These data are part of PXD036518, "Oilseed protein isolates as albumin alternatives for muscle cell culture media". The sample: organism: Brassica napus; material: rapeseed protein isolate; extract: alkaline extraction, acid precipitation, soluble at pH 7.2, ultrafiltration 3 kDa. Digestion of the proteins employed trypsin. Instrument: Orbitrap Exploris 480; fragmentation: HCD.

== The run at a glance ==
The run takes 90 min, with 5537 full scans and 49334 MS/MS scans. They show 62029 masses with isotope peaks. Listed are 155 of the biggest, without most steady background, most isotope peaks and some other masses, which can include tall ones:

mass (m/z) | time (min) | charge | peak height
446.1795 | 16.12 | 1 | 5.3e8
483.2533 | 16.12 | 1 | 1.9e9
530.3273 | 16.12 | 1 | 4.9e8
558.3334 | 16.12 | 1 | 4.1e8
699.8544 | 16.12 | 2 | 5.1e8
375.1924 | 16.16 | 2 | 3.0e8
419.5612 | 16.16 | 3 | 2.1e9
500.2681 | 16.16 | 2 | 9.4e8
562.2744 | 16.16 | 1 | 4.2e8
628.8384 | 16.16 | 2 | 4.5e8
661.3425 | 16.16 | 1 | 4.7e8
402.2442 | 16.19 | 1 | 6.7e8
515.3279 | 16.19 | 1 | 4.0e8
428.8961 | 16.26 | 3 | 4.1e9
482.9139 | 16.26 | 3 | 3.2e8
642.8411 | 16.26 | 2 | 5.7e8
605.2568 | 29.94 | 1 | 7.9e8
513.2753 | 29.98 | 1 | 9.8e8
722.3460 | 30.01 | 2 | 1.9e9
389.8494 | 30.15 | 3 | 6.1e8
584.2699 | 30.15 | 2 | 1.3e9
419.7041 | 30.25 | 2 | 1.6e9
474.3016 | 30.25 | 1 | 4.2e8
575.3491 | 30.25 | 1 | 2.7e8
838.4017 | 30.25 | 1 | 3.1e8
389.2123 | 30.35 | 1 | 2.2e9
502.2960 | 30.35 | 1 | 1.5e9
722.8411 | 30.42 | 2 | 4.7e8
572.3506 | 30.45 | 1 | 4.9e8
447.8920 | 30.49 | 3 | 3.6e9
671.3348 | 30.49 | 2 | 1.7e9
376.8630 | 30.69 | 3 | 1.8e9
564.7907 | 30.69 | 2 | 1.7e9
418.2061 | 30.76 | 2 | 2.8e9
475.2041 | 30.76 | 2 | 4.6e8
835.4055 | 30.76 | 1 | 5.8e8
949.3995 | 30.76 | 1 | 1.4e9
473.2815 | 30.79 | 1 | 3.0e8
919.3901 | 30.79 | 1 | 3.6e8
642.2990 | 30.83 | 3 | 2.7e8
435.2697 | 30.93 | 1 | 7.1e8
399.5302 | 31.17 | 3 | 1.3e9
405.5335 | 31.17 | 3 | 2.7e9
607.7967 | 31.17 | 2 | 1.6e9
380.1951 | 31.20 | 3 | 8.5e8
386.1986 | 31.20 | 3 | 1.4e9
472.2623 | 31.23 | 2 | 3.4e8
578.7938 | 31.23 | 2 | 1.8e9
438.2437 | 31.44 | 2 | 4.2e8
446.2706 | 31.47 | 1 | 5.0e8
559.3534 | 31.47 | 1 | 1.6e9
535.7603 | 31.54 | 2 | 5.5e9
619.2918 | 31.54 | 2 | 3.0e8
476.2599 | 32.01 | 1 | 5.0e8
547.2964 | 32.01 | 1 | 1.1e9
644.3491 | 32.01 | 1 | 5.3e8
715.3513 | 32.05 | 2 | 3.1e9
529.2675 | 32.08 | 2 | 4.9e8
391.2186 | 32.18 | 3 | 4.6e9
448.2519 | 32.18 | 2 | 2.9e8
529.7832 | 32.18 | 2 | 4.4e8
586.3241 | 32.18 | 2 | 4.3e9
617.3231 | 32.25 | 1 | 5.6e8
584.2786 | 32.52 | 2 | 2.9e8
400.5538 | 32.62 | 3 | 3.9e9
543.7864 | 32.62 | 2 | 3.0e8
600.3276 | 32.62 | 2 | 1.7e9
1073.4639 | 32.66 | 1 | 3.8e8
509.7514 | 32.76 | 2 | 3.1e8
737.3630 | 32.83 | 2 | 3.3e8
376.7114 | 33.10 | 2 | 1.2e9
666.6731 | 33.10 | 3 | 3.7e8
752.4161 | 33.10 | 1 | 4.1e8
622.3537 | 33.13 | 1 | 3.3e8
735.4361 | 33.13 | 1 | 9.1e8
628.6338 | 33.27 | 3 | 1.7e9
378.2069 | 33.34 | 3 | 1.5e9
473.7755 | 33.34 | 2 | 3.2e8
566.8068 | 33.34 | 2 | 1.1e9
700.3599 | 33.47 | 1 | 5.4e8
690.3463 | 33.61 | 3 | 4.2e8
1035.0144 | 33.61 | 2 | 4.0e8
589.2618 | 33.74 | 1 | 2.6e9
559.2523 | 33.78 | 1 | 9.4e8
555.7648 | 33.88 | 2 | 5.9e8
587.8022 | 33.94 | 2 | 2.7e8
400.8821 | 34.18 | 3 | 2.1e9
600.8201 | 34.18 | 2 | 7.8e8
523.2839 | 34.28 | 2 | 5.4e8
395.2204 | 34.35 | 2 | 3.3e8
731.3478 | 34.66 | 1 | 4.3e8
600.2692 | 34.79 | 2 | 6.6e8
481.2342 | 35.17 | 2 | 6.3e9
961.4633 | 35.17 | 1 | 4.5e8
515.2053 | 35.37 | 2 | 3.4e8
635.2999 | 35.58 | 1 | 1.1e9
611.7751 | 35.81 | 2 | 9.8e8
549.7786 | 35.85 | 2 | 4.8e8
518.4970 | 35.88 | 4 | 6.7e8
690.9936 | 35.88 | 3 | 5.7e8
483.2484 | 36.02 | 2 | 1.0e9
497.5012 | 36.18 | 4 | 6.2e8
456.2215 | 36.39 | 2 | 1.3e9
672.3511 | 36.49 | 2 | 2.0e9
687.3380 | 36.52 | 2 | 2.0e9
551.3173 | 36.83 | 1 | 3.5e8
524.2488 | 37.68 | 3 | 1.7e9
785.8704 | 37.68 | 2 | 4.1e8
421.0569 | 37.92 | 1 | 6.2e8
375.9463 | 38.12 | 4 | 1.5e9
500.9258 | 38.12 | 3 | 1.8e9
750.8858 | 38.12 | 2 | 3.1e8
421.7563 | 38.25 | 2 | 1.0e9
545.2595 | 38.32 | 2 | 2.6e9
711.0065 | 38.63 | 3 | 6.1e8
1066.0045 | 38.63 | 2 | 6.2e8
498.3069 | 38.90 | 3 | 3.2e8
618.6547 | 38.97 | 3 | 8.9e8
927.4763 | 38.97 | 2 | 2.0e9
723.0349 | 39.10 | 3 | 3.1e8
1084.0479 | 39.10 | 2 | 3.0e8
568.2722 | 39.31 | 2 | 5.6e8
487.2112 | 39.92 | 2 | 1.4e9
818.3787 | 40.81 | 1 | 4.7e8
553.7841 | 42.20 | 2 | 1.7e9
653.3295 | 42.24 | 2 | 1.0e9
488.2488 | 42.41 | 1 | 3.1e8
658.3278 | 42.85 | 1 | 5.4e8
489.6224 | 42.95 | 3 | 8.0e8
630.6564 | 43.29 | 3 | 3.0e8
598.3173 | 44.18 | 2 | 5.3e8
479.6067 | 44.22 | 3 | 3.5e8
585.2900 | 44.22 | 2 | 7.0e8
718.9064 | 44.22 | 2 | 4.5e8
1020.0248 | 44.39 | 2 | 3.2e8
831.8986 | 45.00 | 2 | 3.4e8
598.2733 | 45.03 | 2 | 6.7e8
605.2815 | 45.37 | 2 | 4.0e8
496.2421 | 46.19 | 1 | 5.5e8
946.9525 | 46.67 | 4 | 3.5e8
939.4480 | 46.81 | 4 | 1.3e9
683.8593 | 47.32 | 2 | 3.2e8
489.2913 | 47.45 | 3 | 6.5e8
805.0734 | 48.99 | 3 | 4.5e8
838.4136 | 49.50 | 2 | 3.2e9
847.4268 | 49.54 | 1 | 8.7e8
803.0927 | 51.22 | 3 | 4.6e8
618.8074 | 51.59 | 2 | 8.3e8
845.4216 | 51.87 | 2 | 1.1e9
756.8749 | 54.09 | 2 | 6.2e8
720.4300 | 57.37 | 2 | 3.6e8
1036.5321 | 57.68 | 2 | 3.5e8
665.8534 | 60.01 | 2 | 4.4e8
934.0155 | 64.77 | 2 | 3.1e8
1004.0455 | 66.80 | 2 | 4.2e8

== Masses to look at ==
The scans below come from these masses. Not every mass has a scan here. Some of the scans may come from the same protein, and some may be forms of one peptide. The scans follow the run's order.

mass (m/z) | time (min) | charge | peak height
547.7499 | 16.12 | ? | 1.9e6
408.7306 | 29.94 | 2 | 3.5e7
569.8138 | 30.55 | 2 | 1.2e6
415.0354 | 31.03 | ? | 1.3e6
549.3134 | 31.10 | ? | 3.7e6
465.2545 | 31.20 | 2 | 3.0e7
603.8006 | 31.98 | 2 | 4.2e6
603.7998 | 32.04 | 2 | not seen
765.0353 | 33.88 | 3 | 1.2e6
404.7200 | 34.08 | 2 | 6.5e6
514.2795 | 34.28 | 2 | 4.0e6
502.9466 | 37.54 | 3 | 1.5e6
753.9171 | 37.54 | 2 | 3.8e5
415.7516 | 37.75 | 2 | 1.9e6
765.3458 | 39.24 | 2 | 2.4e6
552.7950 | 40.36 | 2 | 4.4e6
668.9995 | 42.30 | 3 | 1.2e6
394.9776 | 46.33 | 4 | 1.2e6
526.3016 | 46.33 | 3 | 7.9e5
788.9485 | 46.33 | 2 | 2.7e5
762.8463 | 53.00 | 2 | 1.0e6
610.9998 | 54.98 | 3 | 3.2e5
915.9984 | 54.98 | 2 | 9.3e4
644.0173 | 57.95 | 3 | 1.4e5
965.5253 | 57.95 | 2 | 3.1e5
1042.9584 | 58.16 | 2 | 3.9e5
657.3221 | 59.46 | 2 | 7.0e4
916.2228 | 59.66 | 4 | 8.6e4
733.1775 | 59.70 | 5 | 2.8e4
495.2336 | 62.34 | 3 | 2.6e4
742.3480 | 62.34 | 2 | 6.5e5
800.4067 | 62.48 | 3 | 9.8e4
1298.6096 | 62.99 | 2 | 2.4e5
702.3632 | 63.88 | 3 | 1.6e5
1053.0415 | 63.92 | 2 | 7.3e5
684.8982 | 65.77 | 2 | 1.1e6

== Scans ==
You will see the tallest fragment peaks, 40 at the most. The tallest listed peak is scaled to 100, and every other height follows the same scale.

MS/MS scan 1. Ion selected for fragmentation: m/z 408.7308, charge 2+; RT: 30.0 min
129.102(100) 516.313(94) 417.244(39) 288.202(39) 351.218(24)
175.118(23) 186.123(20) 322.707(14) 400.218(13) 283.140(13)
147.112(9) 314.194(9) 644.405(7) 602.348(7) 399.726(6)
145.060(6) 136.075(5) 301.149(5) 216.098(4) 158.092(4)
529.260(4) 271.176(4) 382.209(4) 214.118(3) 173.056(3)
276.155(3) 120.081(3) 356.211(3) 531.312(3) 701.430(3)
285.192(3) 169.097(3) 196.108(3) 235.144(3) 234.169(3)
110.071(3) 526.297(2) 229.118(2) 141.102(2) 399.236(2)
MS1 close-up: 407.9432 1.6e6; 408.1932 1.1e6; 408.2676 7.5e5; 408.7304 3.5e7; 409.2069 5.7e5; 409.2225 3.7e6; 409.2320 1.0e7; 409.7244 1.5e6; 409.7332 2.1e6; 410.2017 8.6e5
Labelled peaks:
mz,ion
175.118,y1 +R
288.202,y2 +I
417.244,y3 +E
516.313,y4 +V
644.405,y5 +K
322.707,y5^2+
701.430,y6 +G
351.218,y6^2+
173.056,b2 +DG
301.149,b3 +K
400.218,b4 +V
529.260,b5 +E
158.092,y1-NH3
271.176,y2-NH3
399.236,y3-H2O
314.194,y5-NH3^2+
283.140,b3-H2O
382.209,b4-H2O
145.060,a2
399.726,precursor-H2O^2+
186.123,int(GK)
229.118,int(VE)
285.192,int(GKV)
Possible identities:
  DGKVEIR, very likely

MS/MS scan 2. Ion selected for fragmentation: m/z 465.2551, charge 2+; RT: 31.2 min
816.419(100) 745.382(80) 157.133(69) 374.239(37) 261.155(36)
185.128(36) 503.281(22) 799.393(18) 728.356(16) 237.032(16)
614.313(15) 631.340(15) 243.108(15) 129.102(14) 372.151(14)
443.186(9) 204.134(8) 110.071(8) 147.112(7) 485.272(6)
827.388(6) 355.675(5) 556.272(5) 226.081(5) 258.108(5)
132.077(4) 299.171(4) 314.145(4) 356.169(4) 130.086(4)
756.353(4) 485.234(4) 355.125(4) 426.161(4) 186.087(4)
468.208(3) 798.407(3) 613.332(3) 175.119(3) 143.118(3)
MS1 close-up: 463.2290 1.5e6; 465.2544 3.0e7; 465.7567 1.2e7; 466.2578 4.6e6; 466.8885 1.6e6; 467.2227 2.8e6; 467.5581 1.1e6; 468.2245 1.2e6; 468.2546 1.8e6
Labelled peaks:
mz,ion
147.112,y1 +K
204.134,y2 +G
261.155,y3 +G
374.239,y4 +L
503.281,y5 +E
631.340,y6 +Q
745.382,y7 +N
816.419,y8 +A
185.128,b2 +IA
299.171,b3 +N
556.272,b5 +QE
129.102,y1-H2O
130.086,y1-NH3
485.272,y5-H2O
613.332,y6-H2O
614.313,y6-NH3
728.356,y7-NH3
798.407,y8-H2O
799.393,y8-NH3
157.133,a2
186.087,int(AN)
243.108,int(NQ)
258.108,int(QE)
314.145,int(ANQ)
372.151,int(NQE)
443.186,int(ANQE)
485.234,int(NQEL)
Possible identities:
  IANQELGGK, near certain

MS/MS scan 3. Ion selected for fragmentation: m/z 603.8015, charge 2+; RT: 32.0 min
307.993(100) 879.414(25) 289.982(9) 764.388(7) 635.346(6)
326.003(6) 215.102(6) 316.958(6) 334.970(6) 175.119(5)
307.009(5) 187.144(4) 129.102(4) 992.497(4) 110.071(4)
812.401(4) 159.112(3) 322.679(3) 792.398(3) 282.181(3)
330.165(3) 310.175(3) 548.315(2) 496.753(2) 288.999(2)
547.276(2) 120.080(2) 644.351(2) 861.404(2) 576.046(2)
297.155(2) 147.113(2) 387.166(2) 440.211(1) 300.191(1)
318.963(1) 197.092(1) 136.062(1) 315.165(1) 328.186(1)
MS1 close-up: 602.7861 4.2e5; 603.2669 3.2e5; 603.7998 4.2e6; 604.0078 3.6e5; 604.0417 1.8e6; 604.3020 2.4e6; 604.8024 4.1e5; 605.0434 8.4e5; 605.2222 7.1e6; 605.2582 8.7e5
Labelled peaks:
mz,ion
175.119,y1 +R
548.315,y5
635.346,y6 +S
764.388,y7 +E
879.414,y8 +D
440.211,y8^2+
992.497,y9 +I
496.753,y9^2+
547.276,y10^2+ +T
215.102,b2 +[+42.0106]-AT
328.186,b3 +I
861.404,y8-H2O
197.092,b2-H2O
310.175,b3-H2O
300.191,a3
330.165,int(TID)
Possible identities:
  [+42.0106]-ATIDESSSAKR, near certain

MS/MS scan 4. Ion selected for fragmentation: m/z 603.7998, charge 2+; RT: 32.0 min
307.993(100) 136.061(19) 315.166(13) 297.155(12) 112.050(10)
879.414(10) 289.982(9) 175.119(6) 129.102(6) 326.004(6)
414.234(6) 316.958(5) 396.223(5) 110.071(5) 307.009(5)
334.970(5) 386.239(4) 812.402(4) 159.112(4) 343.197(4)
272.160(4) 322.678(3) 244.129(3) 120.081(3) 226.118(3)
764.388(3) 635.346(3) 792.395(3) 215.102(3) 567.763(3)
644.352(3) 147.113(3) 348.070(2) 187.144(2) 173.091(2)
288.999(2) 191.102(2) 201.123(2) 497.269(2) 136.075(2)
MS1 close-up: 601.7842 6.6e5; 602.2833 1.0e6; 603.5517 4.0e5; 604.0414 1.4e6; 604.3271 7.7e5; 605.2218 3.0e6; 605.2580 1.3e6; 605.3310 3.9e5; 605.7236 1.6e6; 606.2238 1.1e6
The same precursor as scan 3 and at about the same time. The peaks in common include that scan's b2, y1, y6, y7 and y8.
Labelled peaks:
mz,ion
175.119,y1 +R
635.346,y6
764.388,y7 +E
879.414,y8 +D
215.102,b2 +[+42.0106]-AT
Possible identities:
  [+42.0106]-ATIDESSSAKR, very likely

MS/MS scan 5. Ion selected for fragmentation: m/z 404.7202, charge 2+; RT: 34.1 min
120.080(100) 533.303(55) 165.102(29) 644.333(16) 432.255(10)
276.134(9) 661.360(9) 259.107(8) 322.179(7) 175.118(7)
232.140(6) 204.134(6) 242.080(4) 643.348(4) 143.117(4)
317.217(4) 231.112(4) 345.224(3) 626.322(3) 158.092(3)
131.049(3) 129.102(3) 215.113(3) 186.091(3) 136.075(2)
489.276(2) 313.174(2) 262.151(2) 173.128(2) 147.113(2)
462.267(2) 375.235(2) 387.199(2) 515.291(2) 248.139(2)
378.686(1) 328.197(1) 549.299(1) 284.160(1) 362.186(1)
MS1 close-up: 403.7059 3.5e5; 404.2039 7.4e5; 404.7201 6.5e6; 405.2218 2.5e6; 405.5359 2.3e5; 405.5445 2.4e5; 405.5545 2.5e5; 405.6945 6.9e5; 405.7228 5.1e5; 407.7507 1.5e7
Labelled peaks:
mz,ion
175.118,y1 +R
232.140,y2 +G
345.224,y3 +I
432.255,y4 +S
533.303,y5 +T
661.360,y6 +Q
276.134,b2 +FQ
158.092,y1-NH3
215.113,y2-NH3
328.197,y3-NH3
515.291,y5-H2O
643.348,y6-H2O
644.333,y6-NH3
322.179,y6-H2O^2+
259.107,b2-NH3
248.139,a2
120.080,imm. F
Possible identities:
  FQTSIGR, near certain

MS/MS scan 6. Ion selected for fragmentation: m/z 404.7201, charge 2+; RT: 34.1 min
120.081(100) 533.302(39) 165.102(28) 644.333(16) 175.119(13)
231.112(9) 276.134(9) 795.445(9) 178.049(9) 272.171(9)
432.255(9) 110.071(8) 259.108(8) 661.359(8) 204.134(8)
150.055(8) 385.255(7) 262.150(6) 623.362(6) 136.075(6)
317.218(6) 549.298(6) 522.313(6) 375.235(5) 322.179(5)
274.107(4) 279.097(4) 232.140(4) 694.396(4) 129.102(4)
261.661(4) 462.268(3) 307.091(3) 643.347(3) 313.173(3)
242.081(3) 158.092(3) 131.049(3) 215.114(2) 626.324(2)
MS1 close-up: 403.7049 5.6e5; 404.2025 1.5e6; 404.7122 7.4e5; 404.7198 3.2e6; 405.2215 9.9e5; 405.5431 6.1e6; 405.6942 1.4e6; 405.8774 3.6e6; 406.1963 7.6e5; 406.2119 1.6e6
The same precursor as scan 5 and at about the same time. Shared peaks include scan 5's b2, y1, y2, y4, y5 and y6.
Labelled peaks:
mz,ion
175.119,y1 +R
232.140,y2 +G
432.255,y4 +SI
533.302,y5 +T
661.359,y6 +Q
276.134,b2 +FQ
158.092,y1-NH3
215.114,y2-NH3
643.347,y6-H2O
644.333,y6-NH3
322.179,y6-H2O^2+
259.108,b2-NH3
120.081,imm. F
Possible identities:
  FQTSIGR, near certain

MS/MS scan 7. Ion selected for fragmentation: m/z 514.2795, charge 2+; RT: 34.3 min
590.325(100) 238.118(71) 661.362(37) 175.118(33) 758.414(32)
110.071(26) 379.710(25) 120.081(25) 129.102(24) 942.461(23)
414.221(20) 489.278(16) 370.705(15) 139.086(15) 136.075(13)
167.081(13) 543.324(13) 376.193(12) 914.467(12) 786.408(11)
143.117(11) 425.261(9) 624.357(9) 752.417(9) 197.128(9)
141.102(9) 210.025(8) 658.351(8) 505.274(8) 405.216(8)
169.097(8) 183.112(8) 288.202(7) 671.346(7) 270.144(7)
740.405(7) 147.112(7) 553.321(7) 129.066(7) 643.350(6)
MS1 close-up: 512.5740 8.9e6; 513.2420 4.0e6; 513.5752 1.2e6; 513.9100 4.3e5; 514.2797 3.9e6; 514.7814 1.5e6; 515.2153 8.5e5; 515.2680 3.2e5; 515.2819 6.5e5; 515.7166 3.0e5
Labelled peaks:
mz,ion
175.118,y1 +R
288.202,y2 +I
543.324,y5 +GPT
658.351,y6 +D
786.408,y7 +Q
505.274,precursor-H2O^2+
Possible identities:
  QLQDGPTIR, very likely

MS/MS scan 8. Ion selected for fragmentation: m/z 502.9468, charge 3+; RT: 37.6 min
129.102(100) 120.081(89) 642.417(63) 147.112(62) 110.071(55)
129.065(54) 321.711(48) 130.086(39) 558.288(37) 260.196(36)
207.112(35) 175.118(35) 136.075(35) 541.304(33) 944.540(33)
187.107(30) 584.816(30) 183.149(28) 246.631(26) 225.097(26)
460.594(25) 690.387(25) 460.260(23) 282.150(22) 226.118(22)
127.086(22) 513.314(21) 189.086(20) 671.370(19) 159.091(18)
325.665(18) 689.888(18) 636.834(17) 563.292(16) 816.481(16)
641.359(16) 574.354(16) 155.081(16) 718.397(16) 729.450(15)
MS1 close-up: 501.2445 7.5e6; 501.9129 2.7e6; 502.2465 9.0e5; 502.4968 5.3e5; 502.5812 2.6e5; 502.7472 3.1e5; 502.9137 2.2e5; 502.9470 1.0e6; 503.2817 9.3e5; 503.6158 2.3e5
Labelled peaks:
mz,ion
147.112,y1 +K
260.196,y2 +L
642.417,y6
321.711,y6^2+
729.450,y7 +S
816.481,y8 +S
944.540,y10 +GA
541.304,y11^2+ +H
584.816,y12^2+ +S
641.359,y13^2+ +I
689.888,y14^2+ +P
460.260,y14^3+
718.397,y15^2+ +G
129.065,b2 +AG
226.118,b3 +P
563.292,b6 +ISH
282.150,b6^2+
129.102,y1-H2O
130.086,y1-NH3
127.086,int(GP-CO)
155.081,int(GP)
225.097,int(SH)
110.071,imm. H
460.594,y14^3+ M+1
690.387,y14^2+ M+1
Possible identities:
  AGPISHGASSPATLLK, near certain

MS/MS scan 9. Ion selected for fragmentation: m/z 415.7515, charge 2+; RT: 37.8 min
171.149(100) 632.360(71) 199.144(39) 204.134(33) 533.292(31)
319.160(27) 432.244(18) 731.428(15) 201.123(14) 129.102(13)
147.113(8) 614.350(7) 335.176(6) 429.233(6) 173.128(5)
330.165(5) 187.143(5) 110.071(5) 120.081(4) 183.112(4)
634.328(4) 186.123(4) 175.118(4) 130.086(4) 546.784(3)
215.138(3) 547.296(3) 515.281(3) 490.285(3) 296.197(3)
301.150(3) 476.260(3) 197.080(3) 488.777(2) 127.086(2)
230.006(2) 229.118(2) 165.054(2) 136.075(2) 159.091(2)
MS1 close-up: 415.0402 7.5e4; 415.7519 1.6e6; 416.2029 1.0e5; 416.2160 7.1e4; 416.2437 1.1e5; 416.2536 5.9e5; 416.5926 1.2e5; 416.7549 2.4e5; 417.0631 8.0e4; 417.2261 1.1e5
Labelled peaks:
mz,ion
147.113,y1 +K
204.134,y2 +G
319.160,y3 +D
432.244,y4 +L
533.292,y5 +T
632.360,y6 +V
731.428,y7 +V
199.144,b2 +VV
129.102,y1-H2O
130.086,y1-NH3
186.123,y2-H2O
301.150,y3-H2O
515.281,y5-H2O
614.350,y6-H2O
171.149,a2
173.128,int(VT-CO)
183.112,int(VT-H2O)
187.143,int(TL-CO)
201.123,int(VT)
215.138,int(TL)
229.118,int(LD)
330.165,int(TLD)
429.233,int(VTLD)
Possible identities:
  VVVTLDGK, near certain

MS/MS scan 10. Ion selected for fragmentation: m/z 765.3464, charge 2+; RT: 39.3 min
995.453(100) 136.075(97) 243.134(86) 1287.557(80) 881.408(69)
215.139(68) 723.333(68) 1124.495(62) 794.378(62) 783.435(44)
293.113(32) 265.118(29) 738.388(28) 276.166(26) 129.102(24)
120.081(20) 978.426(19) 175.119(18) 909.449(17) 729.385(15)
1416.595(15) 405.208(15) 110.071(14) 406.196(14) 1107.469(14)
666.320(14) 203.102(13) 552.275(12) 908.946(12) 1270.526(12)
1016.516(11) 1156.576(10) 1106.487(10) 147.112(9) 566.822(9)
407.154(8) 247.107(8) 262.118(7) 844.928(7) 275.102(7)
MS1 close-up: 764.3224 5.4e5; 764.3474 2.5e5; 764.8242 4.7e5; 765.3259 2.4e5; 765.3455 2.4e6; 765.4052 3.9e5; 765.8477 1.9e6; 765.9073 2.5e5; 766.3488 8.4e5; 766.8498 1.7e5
Labelled peaks:
mz,ion
175.119,y1 +R
276.166,y2 +T
405.208,y3 +E
552.275,y4 +F
666.320,y5 +N
794.378,y7 +AG
881.408,y8 +S
995.453,y9 +N
1124.495,y10 +E
1287.557,y11 +Y
1416.595,y12 +E
243.134,b2 +IE
406.196,b3 +Y
1106.487,y10-H2O
1270.526,y11-NH3
1107.469,b10-H2O
215.139,a2
262.118,int(NF)
265.118,int(EY-CO)
275.102,int(EY-H2O)
293.113,int(EY)
407.154,int(YEN)
120.081,imm. F
136.075,imm. Y
Possible identities:
  IEYENSAGNFETR, near certain

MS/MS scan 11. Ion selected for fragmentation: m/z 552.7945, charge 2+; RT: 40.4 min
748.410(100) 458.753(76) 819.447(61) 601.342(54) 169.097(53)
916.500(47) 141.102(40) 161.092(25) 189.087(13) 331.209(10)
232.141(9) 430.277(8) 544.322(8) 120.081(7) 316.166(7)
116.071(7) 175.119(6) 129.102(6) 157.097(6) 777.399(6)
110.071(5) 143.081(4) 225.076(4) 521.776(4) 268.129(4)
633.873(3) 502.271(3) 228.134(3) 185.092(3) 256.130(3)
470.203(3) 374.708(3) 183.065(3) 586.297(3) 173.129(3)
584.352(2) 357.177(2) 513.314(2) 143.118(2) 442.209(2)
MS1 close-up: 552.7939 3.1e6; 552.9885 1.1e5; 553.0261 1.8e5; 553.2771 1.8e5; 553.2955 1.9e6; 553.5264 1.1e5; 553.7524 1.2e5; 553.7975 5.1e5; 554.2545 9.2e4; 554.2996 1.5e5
Labelled peaks:
mz,ion
175.119,y1 +R
232.141,y2 +G
331.209,y3 +V
430.277,y4 +V
544.322,y5 +N
601.342,y6 +G
748.410,y7 +F
374.708,y7^2+
819.447,y8 +A
916.500,y9 +P
458.753,y9^2+
502.271,y10^2+ +S
189.087,b2 +TS
357.177,b4 +PA
268.129,b3-H2O
161.092,a2
129.102,int(VG-CO)
141.102,int(PA-CO)
157.097,int(VG)
169.097,int(PA)
185.092,int(SP)
256.130,int(SPA)
316.166,int(PAF)
586.297,int(PAFGNV)
120.081,imm. F
Possible identities:
  TSPAFGNVVGR, near certain

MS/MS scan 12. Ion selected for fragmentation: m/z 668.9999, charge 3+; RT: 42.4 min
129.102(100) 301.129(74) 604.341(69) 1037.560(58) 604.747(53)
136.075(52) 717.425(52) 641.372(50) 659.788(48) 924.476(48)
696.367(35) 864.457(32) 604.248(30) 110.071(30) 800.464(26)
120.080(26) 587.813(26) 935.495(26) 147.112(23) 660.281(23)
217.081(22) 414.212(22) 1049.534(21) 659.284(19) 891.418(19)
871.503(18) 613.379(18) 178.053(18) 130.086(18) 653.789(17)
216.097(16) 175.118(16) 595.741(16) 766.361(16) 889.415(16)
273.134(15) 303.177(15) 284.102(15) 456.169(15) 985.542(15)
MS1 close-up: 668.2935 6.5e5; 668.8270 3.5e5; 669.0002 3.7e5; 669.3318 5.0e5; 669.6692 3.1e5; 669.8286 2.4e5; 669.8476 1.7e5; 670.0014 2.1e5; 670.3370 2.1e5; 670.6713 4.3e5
Labelled peaks:
mz,ion
147.112,y1 +K
891.418,y8
889.415,y16^2+
129.102,y1-H2O
130.086,y1-NH3
766.361,y14-NH3^2+
Possible identities:
  VKDNVDSDKIEAMANDLK, toss-up

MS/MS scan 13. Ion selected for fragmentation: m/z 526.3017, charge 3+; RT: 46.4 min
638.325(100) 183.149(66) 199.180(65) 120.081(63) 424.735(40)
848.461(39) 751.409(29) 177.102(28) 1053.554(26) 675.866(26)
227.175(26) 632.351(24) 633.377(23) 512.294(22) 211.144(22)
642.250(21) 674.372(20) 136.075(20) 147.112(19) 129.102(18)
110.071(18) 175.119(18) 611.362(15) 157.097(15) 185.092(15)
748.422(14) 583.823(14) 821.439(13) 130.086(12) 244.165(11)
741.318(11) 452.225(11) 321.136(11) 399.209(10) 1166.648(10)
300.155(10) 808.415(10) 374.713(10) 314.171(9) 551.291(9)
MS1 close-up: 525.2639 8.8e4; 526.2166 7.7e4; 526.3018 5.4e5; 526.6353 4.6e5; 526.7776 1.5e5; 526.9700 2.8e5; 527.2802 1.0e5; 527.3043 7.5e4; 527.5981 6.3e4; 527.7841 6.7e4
Labelled peaks:
mz,ion
175.119,y1 +R
399.209,y3 +HS
512.294,y4 +L
611.362,y5 +V
748.422,y6 +H
374.713,y6^2+
1053.554,y9 +GFT
1166.648,y10 +L
583.823,y10^2+
632.351,y11^2+ +P
675.866,y12^2+ +S
227.175,b2 +LI
199.180,a2
110.071,imm. H
120.081,imm. F
Possible identities:
  LISPLGFTHVLHSR, near certain

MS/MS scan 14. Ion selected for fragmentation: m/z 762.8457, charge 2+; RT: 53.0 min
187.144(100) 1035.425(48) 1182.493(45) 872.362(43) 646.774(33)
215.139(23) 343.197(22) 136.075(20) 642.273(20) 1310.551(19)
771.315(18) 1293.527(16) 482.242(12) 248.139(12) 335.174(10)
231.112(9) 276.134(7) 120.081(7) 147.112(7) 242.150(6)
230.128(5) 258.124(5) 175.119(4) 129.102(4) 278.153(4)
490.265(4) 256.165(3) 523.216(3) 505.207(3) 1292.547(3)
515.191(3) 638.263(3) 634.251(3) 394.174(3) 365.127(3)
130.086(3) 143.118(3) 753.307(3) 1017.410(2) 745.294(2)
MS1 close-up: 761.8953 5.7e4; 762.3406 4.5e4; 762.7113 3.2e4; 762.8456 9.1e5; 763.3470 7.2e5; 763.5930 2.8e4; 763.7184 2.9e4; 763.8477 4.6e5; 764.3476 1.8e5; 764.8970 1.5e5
Labelled peaks:
mz,ion
147.112,y1 +K
278.153,y2 +M
335.174,y3 +G
482.242,y4 +F
642.273,y5 +C[+57.0215]
771.315,y6 +E
872.362,y7 +T
1035.425,y8 +Y
1182.493,y9 +F
1310.551,y10 +Q
215.139,b2 +TI
343.197,b3 +Q
490.265,b4 +F
129.102,y1-H2O
130.086,y1-NH3
753.307,y6-H2O
1017.410,y8-H2O
1292.547,y10-H2O
1293.527,y10-NH3
646.774,y10-H2O^2+
187.144,a2
242.150,int(IQ)
248.139,int(QF-CO)
276.134,int(QF)
365.127,int(C[+57.0215]FG)
120.081,imm. F
136.075,imm. Y
Possible identities:
  TIQFYTEC[+57.0215]FGMK, near certain

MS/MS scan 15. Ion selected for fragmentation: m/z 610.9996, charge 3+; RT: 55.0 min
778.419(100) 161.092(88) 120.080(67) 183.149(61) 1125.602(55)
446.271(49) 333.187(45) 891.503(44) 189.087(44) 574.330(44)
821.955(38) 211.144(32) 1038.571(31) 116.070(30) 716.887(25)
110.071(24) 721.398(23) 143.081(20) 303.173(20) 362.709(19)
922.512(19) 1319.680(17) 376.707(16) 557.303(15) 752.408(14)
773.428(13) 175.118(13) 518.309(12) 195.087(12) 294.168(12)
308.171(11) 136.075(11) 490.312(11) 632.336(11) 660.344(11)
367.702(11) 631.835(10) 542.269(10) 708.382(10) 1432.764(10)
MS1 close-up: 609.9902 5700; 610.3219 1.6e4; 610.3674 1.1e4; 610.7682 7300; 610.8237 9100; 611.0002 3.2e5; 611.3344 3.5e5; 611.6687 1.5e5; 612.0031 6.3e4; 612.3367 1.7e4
Labelled peaks:
mz,ion
175.118,y1 +R
333.187,y3 +GT
446.271,y4 +L
574.330,y5 +Q
721.398,y6 +F
778.419,y7 +G
891.503,y8 +L
1038.571,y9 +F
1125.602,y10 +S
631.835,y11^2+ +H
1319.680,y12 +G
660.344,y12^2+
1432.764,y13 +L
716.887,y13^2+
773.428,y14^2+ +I
821.955,y15^2+ +P
189.087,b2 +TS
557.303,y5-NH3
161.092,a2
183.149,int(PI-CO)
195.087,int(GH)
211.144,int(PI)
308.171,int(LGH)
518.309,int(PILGH)
110.071,imm. H
120.080,imm. F
632.336,y11^2+ M+1
Possible identities:
  TSPILGHSFLGFQLGTR, near certain

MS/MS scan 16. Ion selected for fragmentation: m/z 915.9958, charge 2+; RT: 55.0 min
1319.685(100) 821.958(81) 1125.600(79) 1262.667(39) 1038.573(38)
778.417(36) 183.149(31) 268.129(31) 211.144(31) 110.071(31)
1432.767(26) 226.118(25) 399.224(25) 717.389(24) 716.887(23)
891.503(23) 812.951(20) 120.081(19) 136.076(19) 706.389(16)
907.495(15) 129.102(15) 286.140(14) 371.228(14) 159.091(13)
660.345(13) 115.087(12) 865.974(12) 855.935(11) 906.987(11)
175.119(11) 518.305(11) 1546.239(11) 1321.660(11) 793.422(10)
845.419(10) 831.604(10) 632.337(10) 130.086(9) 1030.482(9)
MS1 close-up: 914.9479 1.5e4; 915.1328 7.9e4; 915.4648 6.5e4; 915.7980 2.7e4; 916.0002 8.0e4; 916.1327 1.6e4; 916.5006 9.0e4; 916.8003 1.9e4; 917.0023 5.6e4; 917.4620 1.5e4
The same neutral mass as scan 15, in a different charge state and at about the same time. The peaks in common include that scan's y8, y9, y10, y12, y12^2+, y13, y13^2+ and y15^2+.
Labelled peaks:
mz,ion
175.119,y1 +R
778.417,y7
891.503,y8 +L
1038.573,y9 +F
1125.600,y10 +S
1262.667,y11 +H
1319.685,y12 +G
660.345,y12^2+
1432.767,y13 +L
716.887,y13^2+
821.958,y15^2+ +PI
286.140,b3 +TSP
399.224,b4 +I
706.389,b7 +LGH
793.422,b8 +S
812.951,y15-H2O^2+
268.129,b3-H2O
371.228,a4
906.987,precursor-H2O^2+
183.149,int(PI-CO)
211.144,int(PI)
518.305,int(PILGH)
110.071,imm. H
120.081,imm. F
717.389,y13^2+ M+1
907.495,precursor-H2O^2+ M+1
Possible identities:
  TSPILGHSFLGFQLGTR, near certain

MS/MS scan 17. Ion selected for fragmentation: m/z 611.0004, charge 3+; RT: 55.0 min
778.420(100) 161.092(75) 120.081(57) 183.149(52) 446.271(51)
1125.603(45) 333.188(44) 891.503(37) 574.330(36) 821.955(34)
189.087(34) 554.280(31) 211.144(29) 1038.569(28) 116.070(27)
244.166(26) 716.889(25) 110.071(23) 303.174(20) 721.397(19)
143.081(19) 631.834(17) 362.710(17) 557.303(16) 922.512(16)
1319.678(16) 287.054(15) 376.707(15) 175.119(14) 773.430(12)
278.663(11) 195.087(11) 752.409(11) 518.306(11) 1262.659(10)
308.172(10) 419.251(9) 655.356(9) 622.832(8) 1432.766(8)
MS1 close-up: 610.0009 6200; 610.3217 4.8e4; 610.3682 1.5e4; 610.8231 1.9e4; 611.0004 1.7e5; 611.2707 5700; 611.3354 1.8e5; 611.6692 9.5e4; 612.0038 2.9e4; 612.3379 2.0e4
Same neutral mass as scan 16, in a different charge state and at about the same time. Shared peaks include that scan's y8, y9, y10, y11, y12, y13, y13^2+ and y15^2+.
Labelled peaks:
mz,ion
175.119,y1 +R
333.188,y3 +GT
446.271,y4 +L
574.330,y5 +Q
721.397,y6 +F
778.420,y7 +G
891.503,y8 +L
1038.569,y9 +F
1125.603,y10 +S
1262.659,y11 +H
631.834,y11^2+
1319.678,y12 +G
1432.766,y13 +L
716.889,y13^2+
773.430,y14^2+ +I
821.955,y15^2+ +P
189.087,b2 +TS
557.303,y5-NH3
278.663,y5-H2O^2+
622.832,y11-H2O^2+
161.092,a2
183.149,int(PI-CO)
195.087,int(GH)
211.144,int(PI)
308.172,int(LGH)
518.306,int(PILGH)
110.071,imm. H
120.081,imm. F
Possible identities:
  TSPILGHSFLGFQLGTR, near certain

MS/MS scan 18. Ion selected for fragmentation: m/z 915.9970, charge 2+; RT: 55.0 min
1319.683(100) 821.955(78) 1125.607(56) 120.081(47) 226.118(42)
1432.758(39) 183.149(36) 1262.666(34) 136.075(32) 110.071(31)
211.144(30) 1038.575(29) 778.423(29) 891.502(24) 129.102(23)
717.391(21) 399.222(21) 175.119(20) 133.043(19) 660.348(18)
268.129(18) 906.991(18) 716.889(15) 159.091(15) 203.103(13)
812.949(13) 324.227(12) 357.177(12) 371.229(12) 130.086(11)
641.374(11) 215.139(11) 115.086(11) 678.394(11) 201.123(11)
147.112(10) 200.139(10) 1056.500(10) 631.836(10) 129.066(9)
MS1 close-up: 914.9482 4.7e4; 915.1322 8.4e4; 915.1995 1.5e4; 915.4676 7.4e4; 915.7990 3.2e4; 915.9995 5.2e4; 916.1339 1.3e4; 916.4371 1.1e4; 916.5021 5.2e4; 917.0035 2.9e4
The same neutral mass as scan 17, at another charge and at about the same time. Shared peaks include that scan's y9, y10, y11, y11^2+, y12, y13, y13^2+ and y15^2+.
Labelled peaks:
mz,ion
175.119,y1 +R
778.423,y7
891.502,y8 +L
1038.575,y9 +F
1125.607,y10 +S
1262.666,y11 +H
631.836,y11^2+
1319.683,y12 +G
660.348,y12^2+
1432.758,y13 +L
716.889,y13^2+
821.955,y15^2+ +PI
399.222,b4
812.949,y15-H2O^2+
268.129,b3-H2O
371.229,a4
906.991,precursor-H2O^2+
183.149,int(PI-CO)
211.144,int(PI)
324.227,int(PIL)
110.071,imm. H
120.081,imm. F
717.391,y13^2+ M+1
Possible identities:
  TSPILGHSFLGFQLGTR, near certain

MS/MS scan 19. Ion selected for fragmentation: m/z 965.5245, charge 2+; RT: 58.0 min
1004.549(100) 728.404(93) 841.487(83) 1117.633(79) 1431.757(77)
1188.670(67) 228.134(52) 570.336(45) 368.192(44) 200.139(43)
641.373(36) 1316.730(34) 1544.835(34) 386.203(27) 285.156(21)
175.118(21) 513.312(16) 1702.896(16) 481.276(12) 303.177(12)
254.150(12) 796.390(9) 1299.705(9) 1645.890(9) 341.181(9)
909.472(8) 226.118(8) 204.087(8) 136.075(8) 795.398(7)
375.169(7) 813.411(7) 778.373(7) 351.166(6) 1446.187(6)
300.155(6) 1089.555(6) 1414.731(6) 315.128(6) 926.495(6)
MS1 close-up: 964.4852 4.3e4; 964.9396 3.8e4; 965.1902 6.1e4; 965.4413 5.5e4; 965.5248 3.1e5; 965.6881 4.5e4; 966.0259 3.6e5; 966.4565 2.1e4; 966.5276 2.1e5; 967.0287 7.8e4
Labelled peaks:
mz,ion
175.118,y1 +R
303.177,y2 +Q
513.312,y4 +PI
570.336,y5 +G
641.373,y6 +A
728.404,y7 +S
841.487,y8 +L
1004.549,y9 +Y
1117.633,y10 +L
1188.670,y11 +A
1316.730,y12 +Q
1431.757,y13 +D
1544.835,y14 +I
1645.890,y15 +T
1702.896,y16 +G
228.134,b2 +NL
285.156,b3 +G
386.203,b4 +T
813.411,b8
926.495,b9 +L
1089.555,b10 +Y
1299.705,y12-NH3
1414.731,y13-NH3
368.192,b4-H2O
481.276,b5-H2O
795.398,b8-H2O
796.390,b8-NH3
909.472,b9-NH3
200.139,a2
226.118,int(AGP)
315.128,int(DQA)
136.075,imm. Y
Possible identities:
  NLGTIDQALYLSAGPIQR, near certain

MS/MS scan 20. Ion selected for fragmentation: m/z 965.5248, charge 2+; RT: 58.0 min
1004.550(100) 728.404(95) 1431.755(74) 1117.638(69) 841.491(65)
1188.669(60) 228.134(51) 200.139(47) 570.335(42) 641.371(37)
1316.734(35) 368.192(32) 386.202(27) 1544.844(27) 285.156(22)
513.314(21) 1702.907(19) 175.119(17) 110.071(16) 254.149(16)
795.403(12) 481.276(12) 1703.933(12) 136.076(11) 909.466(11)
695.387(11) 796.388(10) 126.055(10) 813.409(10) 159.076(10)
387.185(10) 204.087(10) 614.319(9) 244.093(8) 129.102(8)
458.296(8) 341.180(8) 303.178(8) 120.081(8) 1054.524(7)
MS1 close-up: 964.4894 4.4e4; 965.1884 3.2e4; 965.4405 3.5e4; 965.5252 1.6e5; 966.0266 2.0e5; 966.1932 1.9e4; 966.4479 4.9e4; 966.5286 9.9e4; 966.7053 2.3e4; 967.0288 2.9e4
Same precursor as scan 19 and at about the same time. Shared peaks include that scan's y8, y9, y10, y11, y12, y13, y14 and y16.
Labelled peaks:
mz,ion
175.119,y1 +R
303.178,y2 +Q
513.314,y4 +PI
570.335,y5 +G
641.371,y6 +A
728.404,y7 +S
841.491,y8 +L
1004.550,y9 +Y
1117.638,y10 +L
1188.669,y11 +A
1316.734,y12 +Q
1431.755,y13 +D
1544.844,y14 +I
1702.907,y16 +GT
228.134,b2 +NL
285.156,b3 +G
386.202,b4 +T
614.319,b6 +ID
813.409,b8 +QA
368.192,b4-H2O
481.276,b5-H2O
795.403,b8-H2O
796.388,b8-NH3
909.466,b9-NH3
200.139,a2
159.076,int(GT)
244.093,int(DQ)
387.185,int(GTID)
136.076,imm. Y
Possible identities:
  NLGTIDQALYLSAGPIQR, near certain

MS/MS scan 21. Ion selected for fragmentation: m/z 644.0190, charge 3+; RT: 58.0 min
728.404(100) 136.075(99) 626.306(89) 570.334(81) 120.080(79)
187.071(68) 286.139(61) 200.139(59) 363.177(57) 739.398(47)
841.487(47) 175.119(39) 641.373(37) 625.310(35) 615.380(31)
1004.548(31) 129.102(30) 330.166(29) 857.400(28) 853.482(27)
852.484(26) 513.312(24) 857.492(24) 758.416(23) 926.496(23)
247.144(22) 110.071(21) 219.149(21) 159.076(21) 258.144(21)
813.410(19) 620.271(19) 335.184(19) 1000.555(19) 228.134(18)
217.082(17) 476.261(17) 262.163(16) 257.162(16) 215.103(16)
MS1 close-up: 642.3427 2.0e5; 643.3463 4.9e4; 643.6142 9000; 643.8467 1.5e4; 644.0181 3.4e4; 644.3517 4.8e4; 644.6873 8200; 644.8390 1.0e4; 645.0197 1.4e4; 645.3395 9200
The same neutral mass as scan 20, in a different charge state and at about the same time. Shared peaks include that scan's b8, y1, y4, y5, y6, y7, y8 and y9.
Labelled peaks:
mz,ion
175.119,y1 +R
513.312,y4 +PIQ
257.162,y4^2+
570.334,y5 +G
641.373,y6 +A
728.404,y7 +S
841.487,y8 +L
1004.548,y9 +Y
228.134,b2 +NL
813.410,b8
926.496,b9 +L
200.139,a2
159.076,int(GT)
330.166,int(TID)
136.075,imm. Y
Possible identities:
  NLGTIDQALYLSAGPIQR, near certain

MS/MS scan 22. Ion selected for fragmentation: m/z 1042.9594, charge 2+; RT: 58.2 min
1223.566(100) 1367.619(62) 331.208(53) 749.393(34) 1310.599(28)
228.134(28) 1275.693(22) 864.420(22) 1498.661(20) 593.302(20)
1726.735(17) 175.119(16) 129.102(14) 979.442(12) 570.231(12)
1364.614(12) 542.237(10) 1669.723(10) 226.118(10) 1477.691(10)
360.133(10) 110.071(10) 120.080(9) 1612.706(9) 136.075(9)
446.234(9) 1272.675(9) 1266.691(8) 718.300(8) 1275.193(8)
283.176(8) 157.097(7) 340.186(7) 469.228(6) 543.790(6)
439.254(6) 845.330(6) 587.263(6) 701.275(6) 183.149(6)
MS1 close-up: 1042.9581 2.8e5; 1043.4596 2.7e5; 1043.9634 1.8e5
Labelled peaks:
mz,ion
175.119,y1 +R
331.208,y3 +GV
446.234,y4 +D
593.302,y5 +F
749.393,y7 +GV
864.420,y8 +D
979.442,y9 +D
1223.566,y11 +PF
1310.599,y12 +S
1367.619,y13 +G
1498.661,y14 +M
1612.706,y15 +N
1669.723,y16 +G
1726.735,y17 +G
157.097,b2 +VG
228.134,b3 +A
587.263,b7
718.300,b8 +M
570.231,b7-NH3
701.275,b8-NH3
845.330,b10-NH3
129.102,a2
360.133,int(MGGN)
120.080,imm. F
Possible identities:
  VGAMGGNMGSPFDDGVFDGVR, near certain

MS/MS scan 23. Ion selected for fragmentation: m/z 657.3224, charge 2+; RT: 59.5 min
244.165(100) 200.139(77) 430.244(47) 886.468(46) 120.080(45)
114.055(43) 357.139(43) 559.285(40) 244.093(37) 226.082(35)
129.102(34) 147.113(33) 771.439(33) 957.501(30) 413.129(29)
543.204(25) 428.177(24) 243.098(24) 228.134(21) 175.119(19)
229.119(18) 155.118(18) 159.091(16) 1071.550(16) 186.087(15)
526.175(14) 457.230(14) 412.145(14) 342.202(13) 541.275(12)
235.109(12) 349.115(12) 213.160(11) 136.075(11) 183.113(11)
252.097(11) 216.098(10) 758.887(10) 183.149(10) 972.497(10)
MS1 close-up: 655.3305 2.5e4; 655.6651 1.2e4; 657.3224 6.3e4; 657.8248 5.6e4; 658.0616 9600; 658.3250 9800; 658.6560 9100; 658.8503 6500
Labelled peaks:
mz,ion
147.113,y1 +K
244.165,y2 +P
430.244,y3 +W
559.285,y4 +E
771.439,y6 +LV
886.468,y7 +D
957.501,y8 +A
1071.550,y9 +N
114.055,b1 +[+42.0106]-A
243.098,b2 +E
357.139,b3 +N
428.177,b4 +A
543.204,b5 +D
129.102,y1-H2O
541.275,y4-H2O
526.175,b5-NH3
186.087,int(NA)
213.160,int(LV)
216.098,int(EN-CO)
226.082,int(EN-H2O)
229.119,int(DL)
244.093,int(EN)
342.202,int(LVE)
457.230,int(DLVE)
159.091,imm. W
Possible identities:
  [+42.0106]-AENADLVEWPK, near certain

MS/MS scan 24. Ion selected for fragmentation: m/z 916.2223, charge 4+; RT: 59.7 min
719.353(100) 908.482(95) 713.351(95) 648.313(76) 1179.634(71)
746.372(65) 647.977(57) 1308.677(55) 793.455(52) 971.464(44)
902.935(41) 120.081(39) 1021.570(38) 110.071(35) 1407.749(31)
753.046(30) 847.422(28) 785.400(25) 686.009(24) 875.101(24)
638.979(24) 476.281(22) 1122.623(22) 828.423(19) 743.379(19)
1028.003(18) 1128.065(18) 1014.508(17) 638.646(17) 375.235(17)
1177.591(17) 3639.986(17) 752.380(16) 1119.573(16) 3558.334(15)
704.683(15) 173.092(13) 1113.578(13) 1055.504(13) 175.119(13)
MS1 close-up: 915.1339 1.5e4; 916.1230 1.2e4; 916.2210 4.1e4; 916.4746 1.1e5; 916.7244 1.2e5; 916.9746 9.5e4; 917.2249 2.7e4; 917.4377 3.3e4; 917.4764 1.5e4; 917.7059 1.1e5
Labelled peaks:
mz,ion
175.119,y1 +R
375.235,y3 +SL
476.281,y4 +T
793.455,y7 +GFL
908.482,y8 +D
1021.570,y9 +I
1122.623,y10 +T
1179.634,y11 +G
1308.677,y12 +E
1407.749,y13 +V
1014.508,b8
1113.578,b9 +V
902.935,b15^2+
971.464,b16^2+ +H
647.977,b16^3+
1028.003,b17^2+ +I
719.353,b18^3+ +T
1128.065,b19^2+ +V
752.380,b19^3+
1177.591,b20^2+ +V
785.400,b20^3+
828.423,b21^3+ +E
847.422,b22^3+ +G
110.071,imm. H
120.081,imm. F
648.313,b16^3+ M+1
Possible identities:
  RQEVPQEFVVDHPNEHITVVEGTIDGFLTSLR, near certain

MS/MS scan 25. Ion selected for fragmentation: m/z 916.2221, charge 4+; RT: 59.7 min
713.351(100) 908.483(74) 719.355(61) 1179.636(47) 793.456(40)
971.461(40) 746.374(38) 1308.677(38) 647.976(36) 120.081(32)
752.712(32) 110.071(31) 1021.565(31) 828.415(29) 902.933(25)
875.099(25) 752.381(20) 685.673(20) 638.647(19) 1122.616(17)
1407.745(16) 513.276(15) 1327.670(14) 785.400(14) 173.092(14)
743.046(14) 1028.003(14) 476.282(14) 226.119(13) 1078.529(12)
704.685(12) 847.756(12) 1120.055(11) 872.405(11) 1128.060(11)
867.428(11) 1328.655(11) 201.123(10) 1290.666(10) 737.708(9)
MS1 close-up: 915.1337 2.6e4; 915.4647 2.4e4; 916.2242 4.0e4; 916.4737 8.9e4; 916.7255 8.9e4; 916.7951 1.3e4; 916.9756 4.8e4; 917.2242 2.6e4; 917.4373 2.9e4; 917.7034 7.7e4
The same precursor as scan 24 and at about the same time. Shared peaks include scan 24's y4, y7, y8, y9, y10, y11, y12 and y13.
Labelled peaks:
mz,ion
476.282,y4
793.456,y7 +GFL
908.483,y8 +D
1021.565,y9 +I
1122.616,y10 +T
1179.636,y11 +G
1308.677,y12 +E
1407.745,y13 +V
513.276,b4
867.428,b7 +PQE
1327.670,b11
902.933,b15^2+
971.461,b16^2+ +H
647.976,b16^3+
1028.003,b17^2+ +I
685.673,b17^3+
1078.529,b18^2+ +T
719.355,b18^3+
1128.060,b19^2+ +V
752.381,b19^3+
785.400,b20^3+ +V
828.415,b21^3+ +E
1290.666,y12-H2O
201.123,int(TV)
226.119,int(PQ)
110.071,imm. H
120.081,imm. F
752.712,b19^3+ M+1
Possible identities:
  RQEVPQEFVVDHPNEHITVVEGTIDGFLTSLR, very likely

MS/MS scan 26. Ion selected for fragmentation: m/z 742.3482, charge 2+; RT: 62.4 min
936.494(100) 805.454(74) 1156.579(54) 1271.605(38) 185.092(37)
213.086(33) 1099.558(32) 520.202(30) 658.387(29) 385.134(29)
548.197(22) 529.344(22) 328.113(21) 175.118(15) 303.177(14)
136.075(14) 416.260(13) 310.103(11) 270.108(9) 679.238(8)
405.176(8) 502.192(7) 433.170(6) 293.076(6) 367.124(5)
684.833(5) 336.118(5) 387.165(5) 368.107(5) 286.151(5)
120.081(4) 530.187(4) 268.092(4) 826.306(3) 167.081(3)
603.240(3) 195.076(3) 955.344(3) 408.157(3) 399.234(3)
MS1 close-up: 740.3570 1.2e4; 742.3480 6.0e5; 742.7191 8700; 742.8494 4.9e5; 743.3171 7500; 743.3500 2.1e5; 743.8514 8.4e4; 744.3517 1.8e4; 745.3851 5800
Labelled peaks:
mz,ion
175.118,y1 +R
303.177,y2 +Q
416.260,y3 +I
529.344,y4 +L
658.387,y5 +E
805.454,y6 +F
936.494,y7 +M
1099.558,y8 +Y
1156.579,y9 +G
1271.605,y10 +D
684.833,y11^2+ +P
213.086,b2 +DP
328.113,b3 +D
385.134,b4 +G
548.197,b5 +Y
679.238,b6 +M
826.306,b7 +F
955.344,b8 +E
286.151,y2-NH3
399.234,y3-NH3
195.076,b2-H2O
310.103,b3-H2O
367.124,b4-H2O
530.187,b5-H2O
185.092,a2
520.202,a5
270.108,int(PDG)
336.118,int(DGY)
408.157,int(MFE)
433.170,int(PDGY)
120.081,imm. F
136.075,imm. Y
Possible identities:
  DPDGYMFELIQR, near certain

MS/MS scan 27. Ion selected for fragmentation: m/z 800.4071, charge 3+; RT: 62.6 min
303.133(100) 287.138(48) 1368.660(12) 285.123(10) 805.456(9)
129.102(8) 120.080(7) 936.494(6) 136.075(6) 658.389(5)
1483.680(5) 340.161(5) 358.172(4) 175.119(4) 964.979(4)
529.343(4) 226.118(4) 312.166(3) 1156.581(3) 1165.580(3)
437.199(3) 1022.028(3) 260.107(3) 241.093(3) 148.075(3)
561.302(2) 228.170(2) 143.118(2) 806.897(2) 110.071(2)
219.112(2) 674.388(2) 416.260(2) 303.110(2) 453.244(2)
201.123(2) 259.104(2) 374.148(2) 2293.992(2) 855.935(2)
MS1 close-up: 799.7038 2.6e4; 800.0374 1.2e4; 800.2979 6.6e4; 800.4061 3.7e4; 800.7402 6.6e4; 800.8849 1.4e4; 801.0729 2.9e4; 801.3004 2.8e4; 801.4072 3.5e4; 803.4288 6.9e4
Compared with scan 26, the neutral mass is about 915.52 Da heavier. The peaks in common include scan 26's y1, y3, y4, y5, y6, y7 and y9.
Labelled peaks:
mz,ion
175.119,y1 +R
416.260,y3 +IQ
529.343,y4 +L
658.389,y5 +E
805.456,y6 +F
936.494,y7 +M
1156.581,y9 +GY
1368.660,y11 +PD
1483.680,y12 +D
855.935,y14^2+ +VK
964.979,y16^2+ +AF
259.104,b4
358.172,b5 +V
241.093,b4-H2O
340.161,b5-H2O
453.244,b6-H2O
120.080,imm. F
136.075,imm. Y
Possible identities:
  GGGSVIAFVKDPDGYMFELIQR, near certain

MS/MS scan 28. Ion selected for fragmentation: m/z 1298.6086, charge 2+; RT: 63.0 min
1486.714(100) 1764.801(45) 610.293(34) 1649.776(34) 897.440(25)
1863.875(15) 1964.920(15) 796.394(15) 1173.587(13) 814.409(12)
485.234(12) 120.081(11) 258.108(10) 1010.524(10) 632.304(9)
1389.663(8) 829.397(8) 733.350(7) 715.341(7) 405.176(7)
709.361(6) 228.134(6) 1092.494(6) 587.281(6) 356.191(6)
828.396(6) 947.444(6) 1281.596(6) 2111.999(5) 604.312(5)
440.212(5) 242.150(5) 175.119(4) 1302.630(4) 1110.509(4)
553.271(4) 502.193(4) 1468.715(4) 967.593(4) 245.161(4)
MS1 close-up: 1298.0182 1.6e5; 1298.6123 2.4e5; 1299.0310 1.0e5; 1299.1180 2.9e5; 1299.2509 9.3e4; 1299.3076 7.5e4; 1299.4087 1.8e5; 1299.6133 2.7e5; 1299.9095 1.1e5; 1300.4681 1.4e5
Labelled peaks:
mz,ion
175.119,y1 +R
553.271,y5
610.293,y6 +G
709.361,y7 +V
796.394,y8 +S
897.440,y9 +T
1010.524,y10 +I
1173.587,y11 +Y
1302.630,y12 +E
1389.663,y13 +S
1486.714,y14 +P
1649.776,y15 +Y
1764.801,y16 +D
1863.875,y17 +V
1964.920,y18 +T
2111.999,y19 +F
228.134,b3 +GGI
356.191,b4 +Q
485.234,b5 +E
632.304,b6 +F
733.350,b7 +T
947.444,b9 +VD
1110.509,b10 +Y
1468.715,y14-H2O
715.341,b7-H2O
814.409,b8-H2O
1092.494,b10-H2O
242.150,int(IQ)
258.108,int(QE)
405.176,int(QEF)
120.081,imm. F
Possible identities:
  GGIQEFTVDYPSEYITSVGGSFSR, near certain

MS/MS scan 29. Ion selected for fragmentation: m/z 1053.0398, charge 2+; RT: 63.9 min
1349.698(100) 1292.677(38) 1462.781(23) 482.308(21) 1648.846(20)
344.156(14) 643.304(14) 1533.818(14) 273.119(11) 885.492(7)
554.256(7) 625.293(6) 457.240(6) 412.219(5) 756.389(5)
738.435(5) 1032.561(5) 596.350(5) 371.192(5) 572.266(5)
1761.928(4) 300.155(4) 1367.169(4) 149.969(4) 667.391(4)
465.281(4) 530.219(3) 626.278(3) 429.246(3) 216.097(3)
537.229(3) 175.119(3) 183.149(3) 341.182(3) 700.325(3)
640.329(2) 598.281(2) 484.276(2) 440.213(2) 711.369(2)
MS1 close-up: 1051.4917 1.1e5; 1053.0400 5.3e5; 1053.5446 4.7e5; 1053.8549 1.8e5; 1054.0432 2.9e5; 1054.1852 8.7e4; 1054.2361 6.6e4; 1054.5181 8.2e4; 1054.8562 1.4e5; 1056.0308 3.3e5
Labelled peaks:
mz,ion
175.119,y1 +R
482.308,y4 +PPL
596.350,y5 +N
667.391,y6 +A
885.492,y8 +FA
1032.561,y9 +F
1292.677,y11 +PY
1349.698,y12 +G
1462.781,y13 +I
1533.818,y14 +A
1648.846,y15 +D
1761.928,y16 +L
273.119,b3 +SGQ
344.156,b4 +A
457.240,b5 +L
572.266,b6 +D
643.304,b7 +A
756.389,b8 +I
465.281,y4-NH3
440.213,b5-NH3
554.256,b6-H2O
625.293,b7-H2O
626.278,b7-NH3
429.246,a5
300.155,int(ALD)
371.192,int(ALDA)
Possible identities:
  SGQALDAIGPYFFAANPPLR, near certain

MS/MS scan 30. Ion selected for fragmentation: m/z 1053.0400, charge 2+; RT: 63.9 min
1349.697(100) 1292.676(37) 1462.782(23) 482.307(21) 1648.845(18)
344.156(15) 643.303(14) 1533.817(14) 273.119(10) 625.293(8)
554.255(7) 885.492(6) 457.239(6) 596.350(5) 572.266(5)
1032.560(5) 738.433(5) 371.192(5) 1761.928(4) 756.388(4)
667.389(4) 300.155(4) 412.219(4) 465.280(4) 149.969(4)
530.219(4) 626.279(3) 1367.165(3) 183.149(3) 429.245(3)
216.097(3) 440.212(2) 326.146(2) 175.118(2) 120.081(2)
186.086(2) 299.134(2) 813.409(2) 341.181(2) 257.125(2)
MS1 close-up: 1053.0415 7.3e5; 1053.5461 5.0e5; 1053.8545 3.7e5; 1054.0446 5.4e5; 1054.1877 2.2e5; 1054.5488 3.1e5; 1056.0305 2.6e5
The same precursor as scan 29 and at about the same time. Recurring here: that scan's y8, y9, y11, y12, y13, y14, y15 and y16.
Labelled peaks:
mz,ion
175.118,y1 +R
482.307,y4 +PPL
596.350,y5 +N
667.389,y6 +A
885.492,y8 +FA
1032.560,y9 +F
1292.676,y11 +PY
1349.697,y12 +G
1462.782,y13 +I
1533.817,y14 +A
1648.845,y15 +D
1761.928,y16 +L
273.119,b3 +SGQ
344.156,b4 +A
457.239,b5 +L
572.266,b6 +D
643.303,b7 +A
756.388,b8 +I
813.409,b9 +G
465.280,y4-NH3
326.146,b4-H2O
440.212,b5-NH3
554.255,b6-H2O
625.293,b7-H2O
626.279,b7-NH3
429.245,a5
186.086,int(GQ)
257.125,int(GQA)
300.155,int(ALD)
371.192,int(ALDA)
120.081,imm. F
Possible identities:
  SGQALDAIGPYFFAANPPLR, near certain

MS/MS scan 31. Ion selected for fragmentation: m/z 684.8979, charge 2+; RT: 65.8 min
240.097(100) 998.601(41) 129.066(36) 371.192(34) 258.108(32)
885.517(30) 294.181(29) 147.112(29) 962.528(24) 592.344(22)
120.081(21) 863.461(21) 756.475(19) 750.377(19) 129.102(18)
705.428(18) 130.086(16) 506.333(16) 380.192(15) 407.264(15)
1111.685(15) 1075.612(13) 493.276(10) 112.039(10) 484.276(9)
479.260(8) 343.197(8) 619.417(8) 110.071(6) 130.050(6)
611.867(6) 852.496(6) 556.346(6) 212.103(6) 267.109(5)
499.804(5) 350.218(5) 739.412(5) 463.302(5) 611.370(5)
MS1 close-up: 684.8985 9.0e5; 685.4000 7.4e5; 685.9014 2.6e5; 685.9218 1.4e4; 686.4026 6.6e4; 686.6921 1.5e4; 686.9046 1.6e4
Labelled peaks:
mz,ion
147.112,y1 +K
294.181,y2 +F
407.264,y3 +L
506.333,y4 +V
619.417,y5 +I
756.475,y6 +H
885.517,y7 +E
998.601,y8 +I
499.804,y8^2+
1111.685,y9 +I
556.346,y9^2+
130.050,b1 +[+42.0106]-S
258.108,b2 +Q
371.192,b3 +I
484.276,b4 +I
750.377,b6 +EH
863.461,b7 +I
962.528,b8 +V
1075.612,b9 +L
129.102,y1-H2O
130.086,y1-NH3
611.370,y10-H2O^2+
611.867,y10-NH3^2+
240.097,b2-H2O
343.197,a3
267.109,int(EH)
350.218,int(HIV)
380.192,int(IEH)
463.302,int(HIVL)
479.260,int(EHIV)
493.276,int(IIEH)
110.071,imm. H
120.081,imm. F
Possible identities:
  [+42.0106]-SQIIEHIVLFK, near certain

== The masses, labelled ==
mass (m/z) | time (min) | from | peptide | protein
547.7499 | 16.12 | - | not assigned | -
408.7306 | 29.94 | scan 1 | DGKVEIR | -
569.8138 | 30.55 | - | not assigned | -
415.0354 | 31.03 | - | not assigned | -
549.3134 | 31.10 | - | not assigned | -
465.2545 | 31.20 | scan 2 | IANQELGGK | Lactoylglutathione lyase (A0A816UFB7)
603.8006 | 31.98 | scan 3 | [+42.0106]-ATIDESSSAKR | Ubiquitin carboxyl-terminal hydrolase (A0ABQ7YRD7)
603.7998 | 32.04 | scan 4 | [+42.0106]-ATIDESSSAKR | Ubiquitin carboxyl-terminal hydrolase (A0ABQ7YRD7)
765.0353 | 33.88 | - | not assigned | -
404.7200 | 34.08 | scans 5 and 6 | FQTSIGR | hypothetical protein (A0A078I6M0)
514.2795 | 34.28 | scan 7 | QLQDGPTIR | Lactoylglutathione lyase (A0A816UFB7)
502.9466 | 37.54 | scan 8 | AGPISHGASSPATLLK | Ubiquitin carboxyl-terminal hydrolase (A0ABQ7YRD7)
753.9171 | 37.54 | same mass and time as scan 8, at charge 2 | AGPISHGASSPATLLK | Ubiquitin carboxyl-terminal hydrolase (A0ABQ7YRD7)
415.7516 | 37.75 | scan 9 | VVVTLDGK | Uncharacterized protein (A0ABQ8AFS0)
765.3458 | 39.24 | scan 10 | IEYENSAGNFETR | hypothetical protein (A0A078I6M0)
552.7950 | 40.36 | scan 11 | TSPAFGNVVGR | hypothetical protein (A0A078I6M0)
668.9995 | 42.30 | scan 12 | VKDNVDSDKIEAMANDLK (uncertain) | hypothetical protein (A0A078I2U5), if the peptide is right
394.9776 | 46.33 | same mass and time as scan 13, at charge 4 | LISPLGFTHVLHSR | hypothetical protein (A0A078I2U5)
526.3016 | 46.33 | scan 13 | LISPLGFTHVLHSR | hypothetical protein (A0A078I2U5)
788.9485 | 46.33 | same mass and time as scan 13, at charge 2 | LISPLGFTHVLHSR | hypothetical protein (A0A078I2U5)
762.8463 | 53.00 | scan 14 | TIQFYTEC[+57.0215]FGMK | Lactoylglutathione lyase (A0A816UFB7)
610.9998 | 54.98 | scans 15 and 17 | TSPILGHSFLGFQLGTR | hypothetical protein (A0A078I6M0)
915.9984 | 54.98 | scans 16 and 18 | TSPILGHSFLGFQLGTR | hypothetical protein (A0A078I6M0)
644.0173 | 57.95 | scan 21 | NLGTIDQALYLSAGPIQR | hypothetical protein (A0A078I2U5)
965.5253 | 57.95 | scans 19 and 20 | NLGTIDQALYLSAGPIQR | hypothetical protein (A0A078I2U5)
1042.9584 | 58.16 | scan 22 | VGAMGGNMGSPFDDGVFDGVR | hypothetical protein (A0A078I6M0)
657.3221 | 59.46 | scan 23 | [+42.0106]-AENADLVEWPK | Lactoylglutathione lyase (A0A816UFB7)
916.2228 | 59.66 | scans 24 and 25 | RQEVPQEFVVDHPNEHITVVEGTIDGFLTSLR | hypothetical protein (A0A078I6M0)
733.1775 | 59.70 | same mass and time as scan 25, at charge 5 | RQEVPQEFVVDHPNEHITVVEGTIDGFLTSLR | hypothetical protein (A0A078I6M0)
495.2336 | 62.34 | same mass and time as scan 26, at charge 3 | DPDGYMFELIQR | a variant or close relative of Lactoylglutathione lyase (A0A816UFB7)
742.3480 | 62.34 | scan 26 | DPDGYMFELIQR | a variant or close relative of Lactoylglutathione lyase (A0A816UFB7)
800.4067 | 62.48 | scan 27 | GGGSVIAFVKDPDGYMFELIQR | a variant or close relative of Lactoylglutathione lyase (A0A816UFB7)
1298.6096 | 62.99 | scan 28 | GGIQEFTVDYPSEYITSVGGSFSR | hypothetical protein (A0A078I6M0)
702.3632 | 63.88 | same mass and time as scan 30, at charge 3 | SGQALDAIGPYFFAANPPLR | hypothetical protein (A0A078I6M0)
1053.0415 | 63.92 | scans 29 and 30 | SGQALDAIGPYFFAANPPLR | hypothetical protein (A0A078I6M0)
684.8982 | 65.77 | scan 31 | [+42.0106]-SQIIEHIVLFK | hypothetical protein (A0A078I2U5)

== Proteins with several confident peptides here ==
- Scans 2, 7, 14, 23, 26 and 27: 6 peptides of Lactoylglutathione lyase (DARMORV10_C08P14960.1, A0A816UFB7) or of its close relatives.
- Scans 3, 4 and 8: 2 peptides of Ubiquitin carboxyl-terminal hydrolase (HID58_077805, A0ABQ7YRD7). These scans cover residues 2-12 and 208-223 of its 251 residues.
- Scans 5, 6, 10, 11, 15, 16, 17, 18, 22, 24, 25, 28, 29 and 30: 8 peptides of hypothetical protein (BnaA08g01740D, A0A078I6M0). These scans cover residues 8-28, 44-56, 63-86, 107-123, 141-160 and 214-263 of its 385 residues.
- Scans 13, 19, 20, 21 and 31: 3 peptides of hypothetical protein (BnaA05g15190D, A0A078I2U5). These scans cover residues 2-12 and 31-62 of its 206 residues. Scan 12 may belong here too.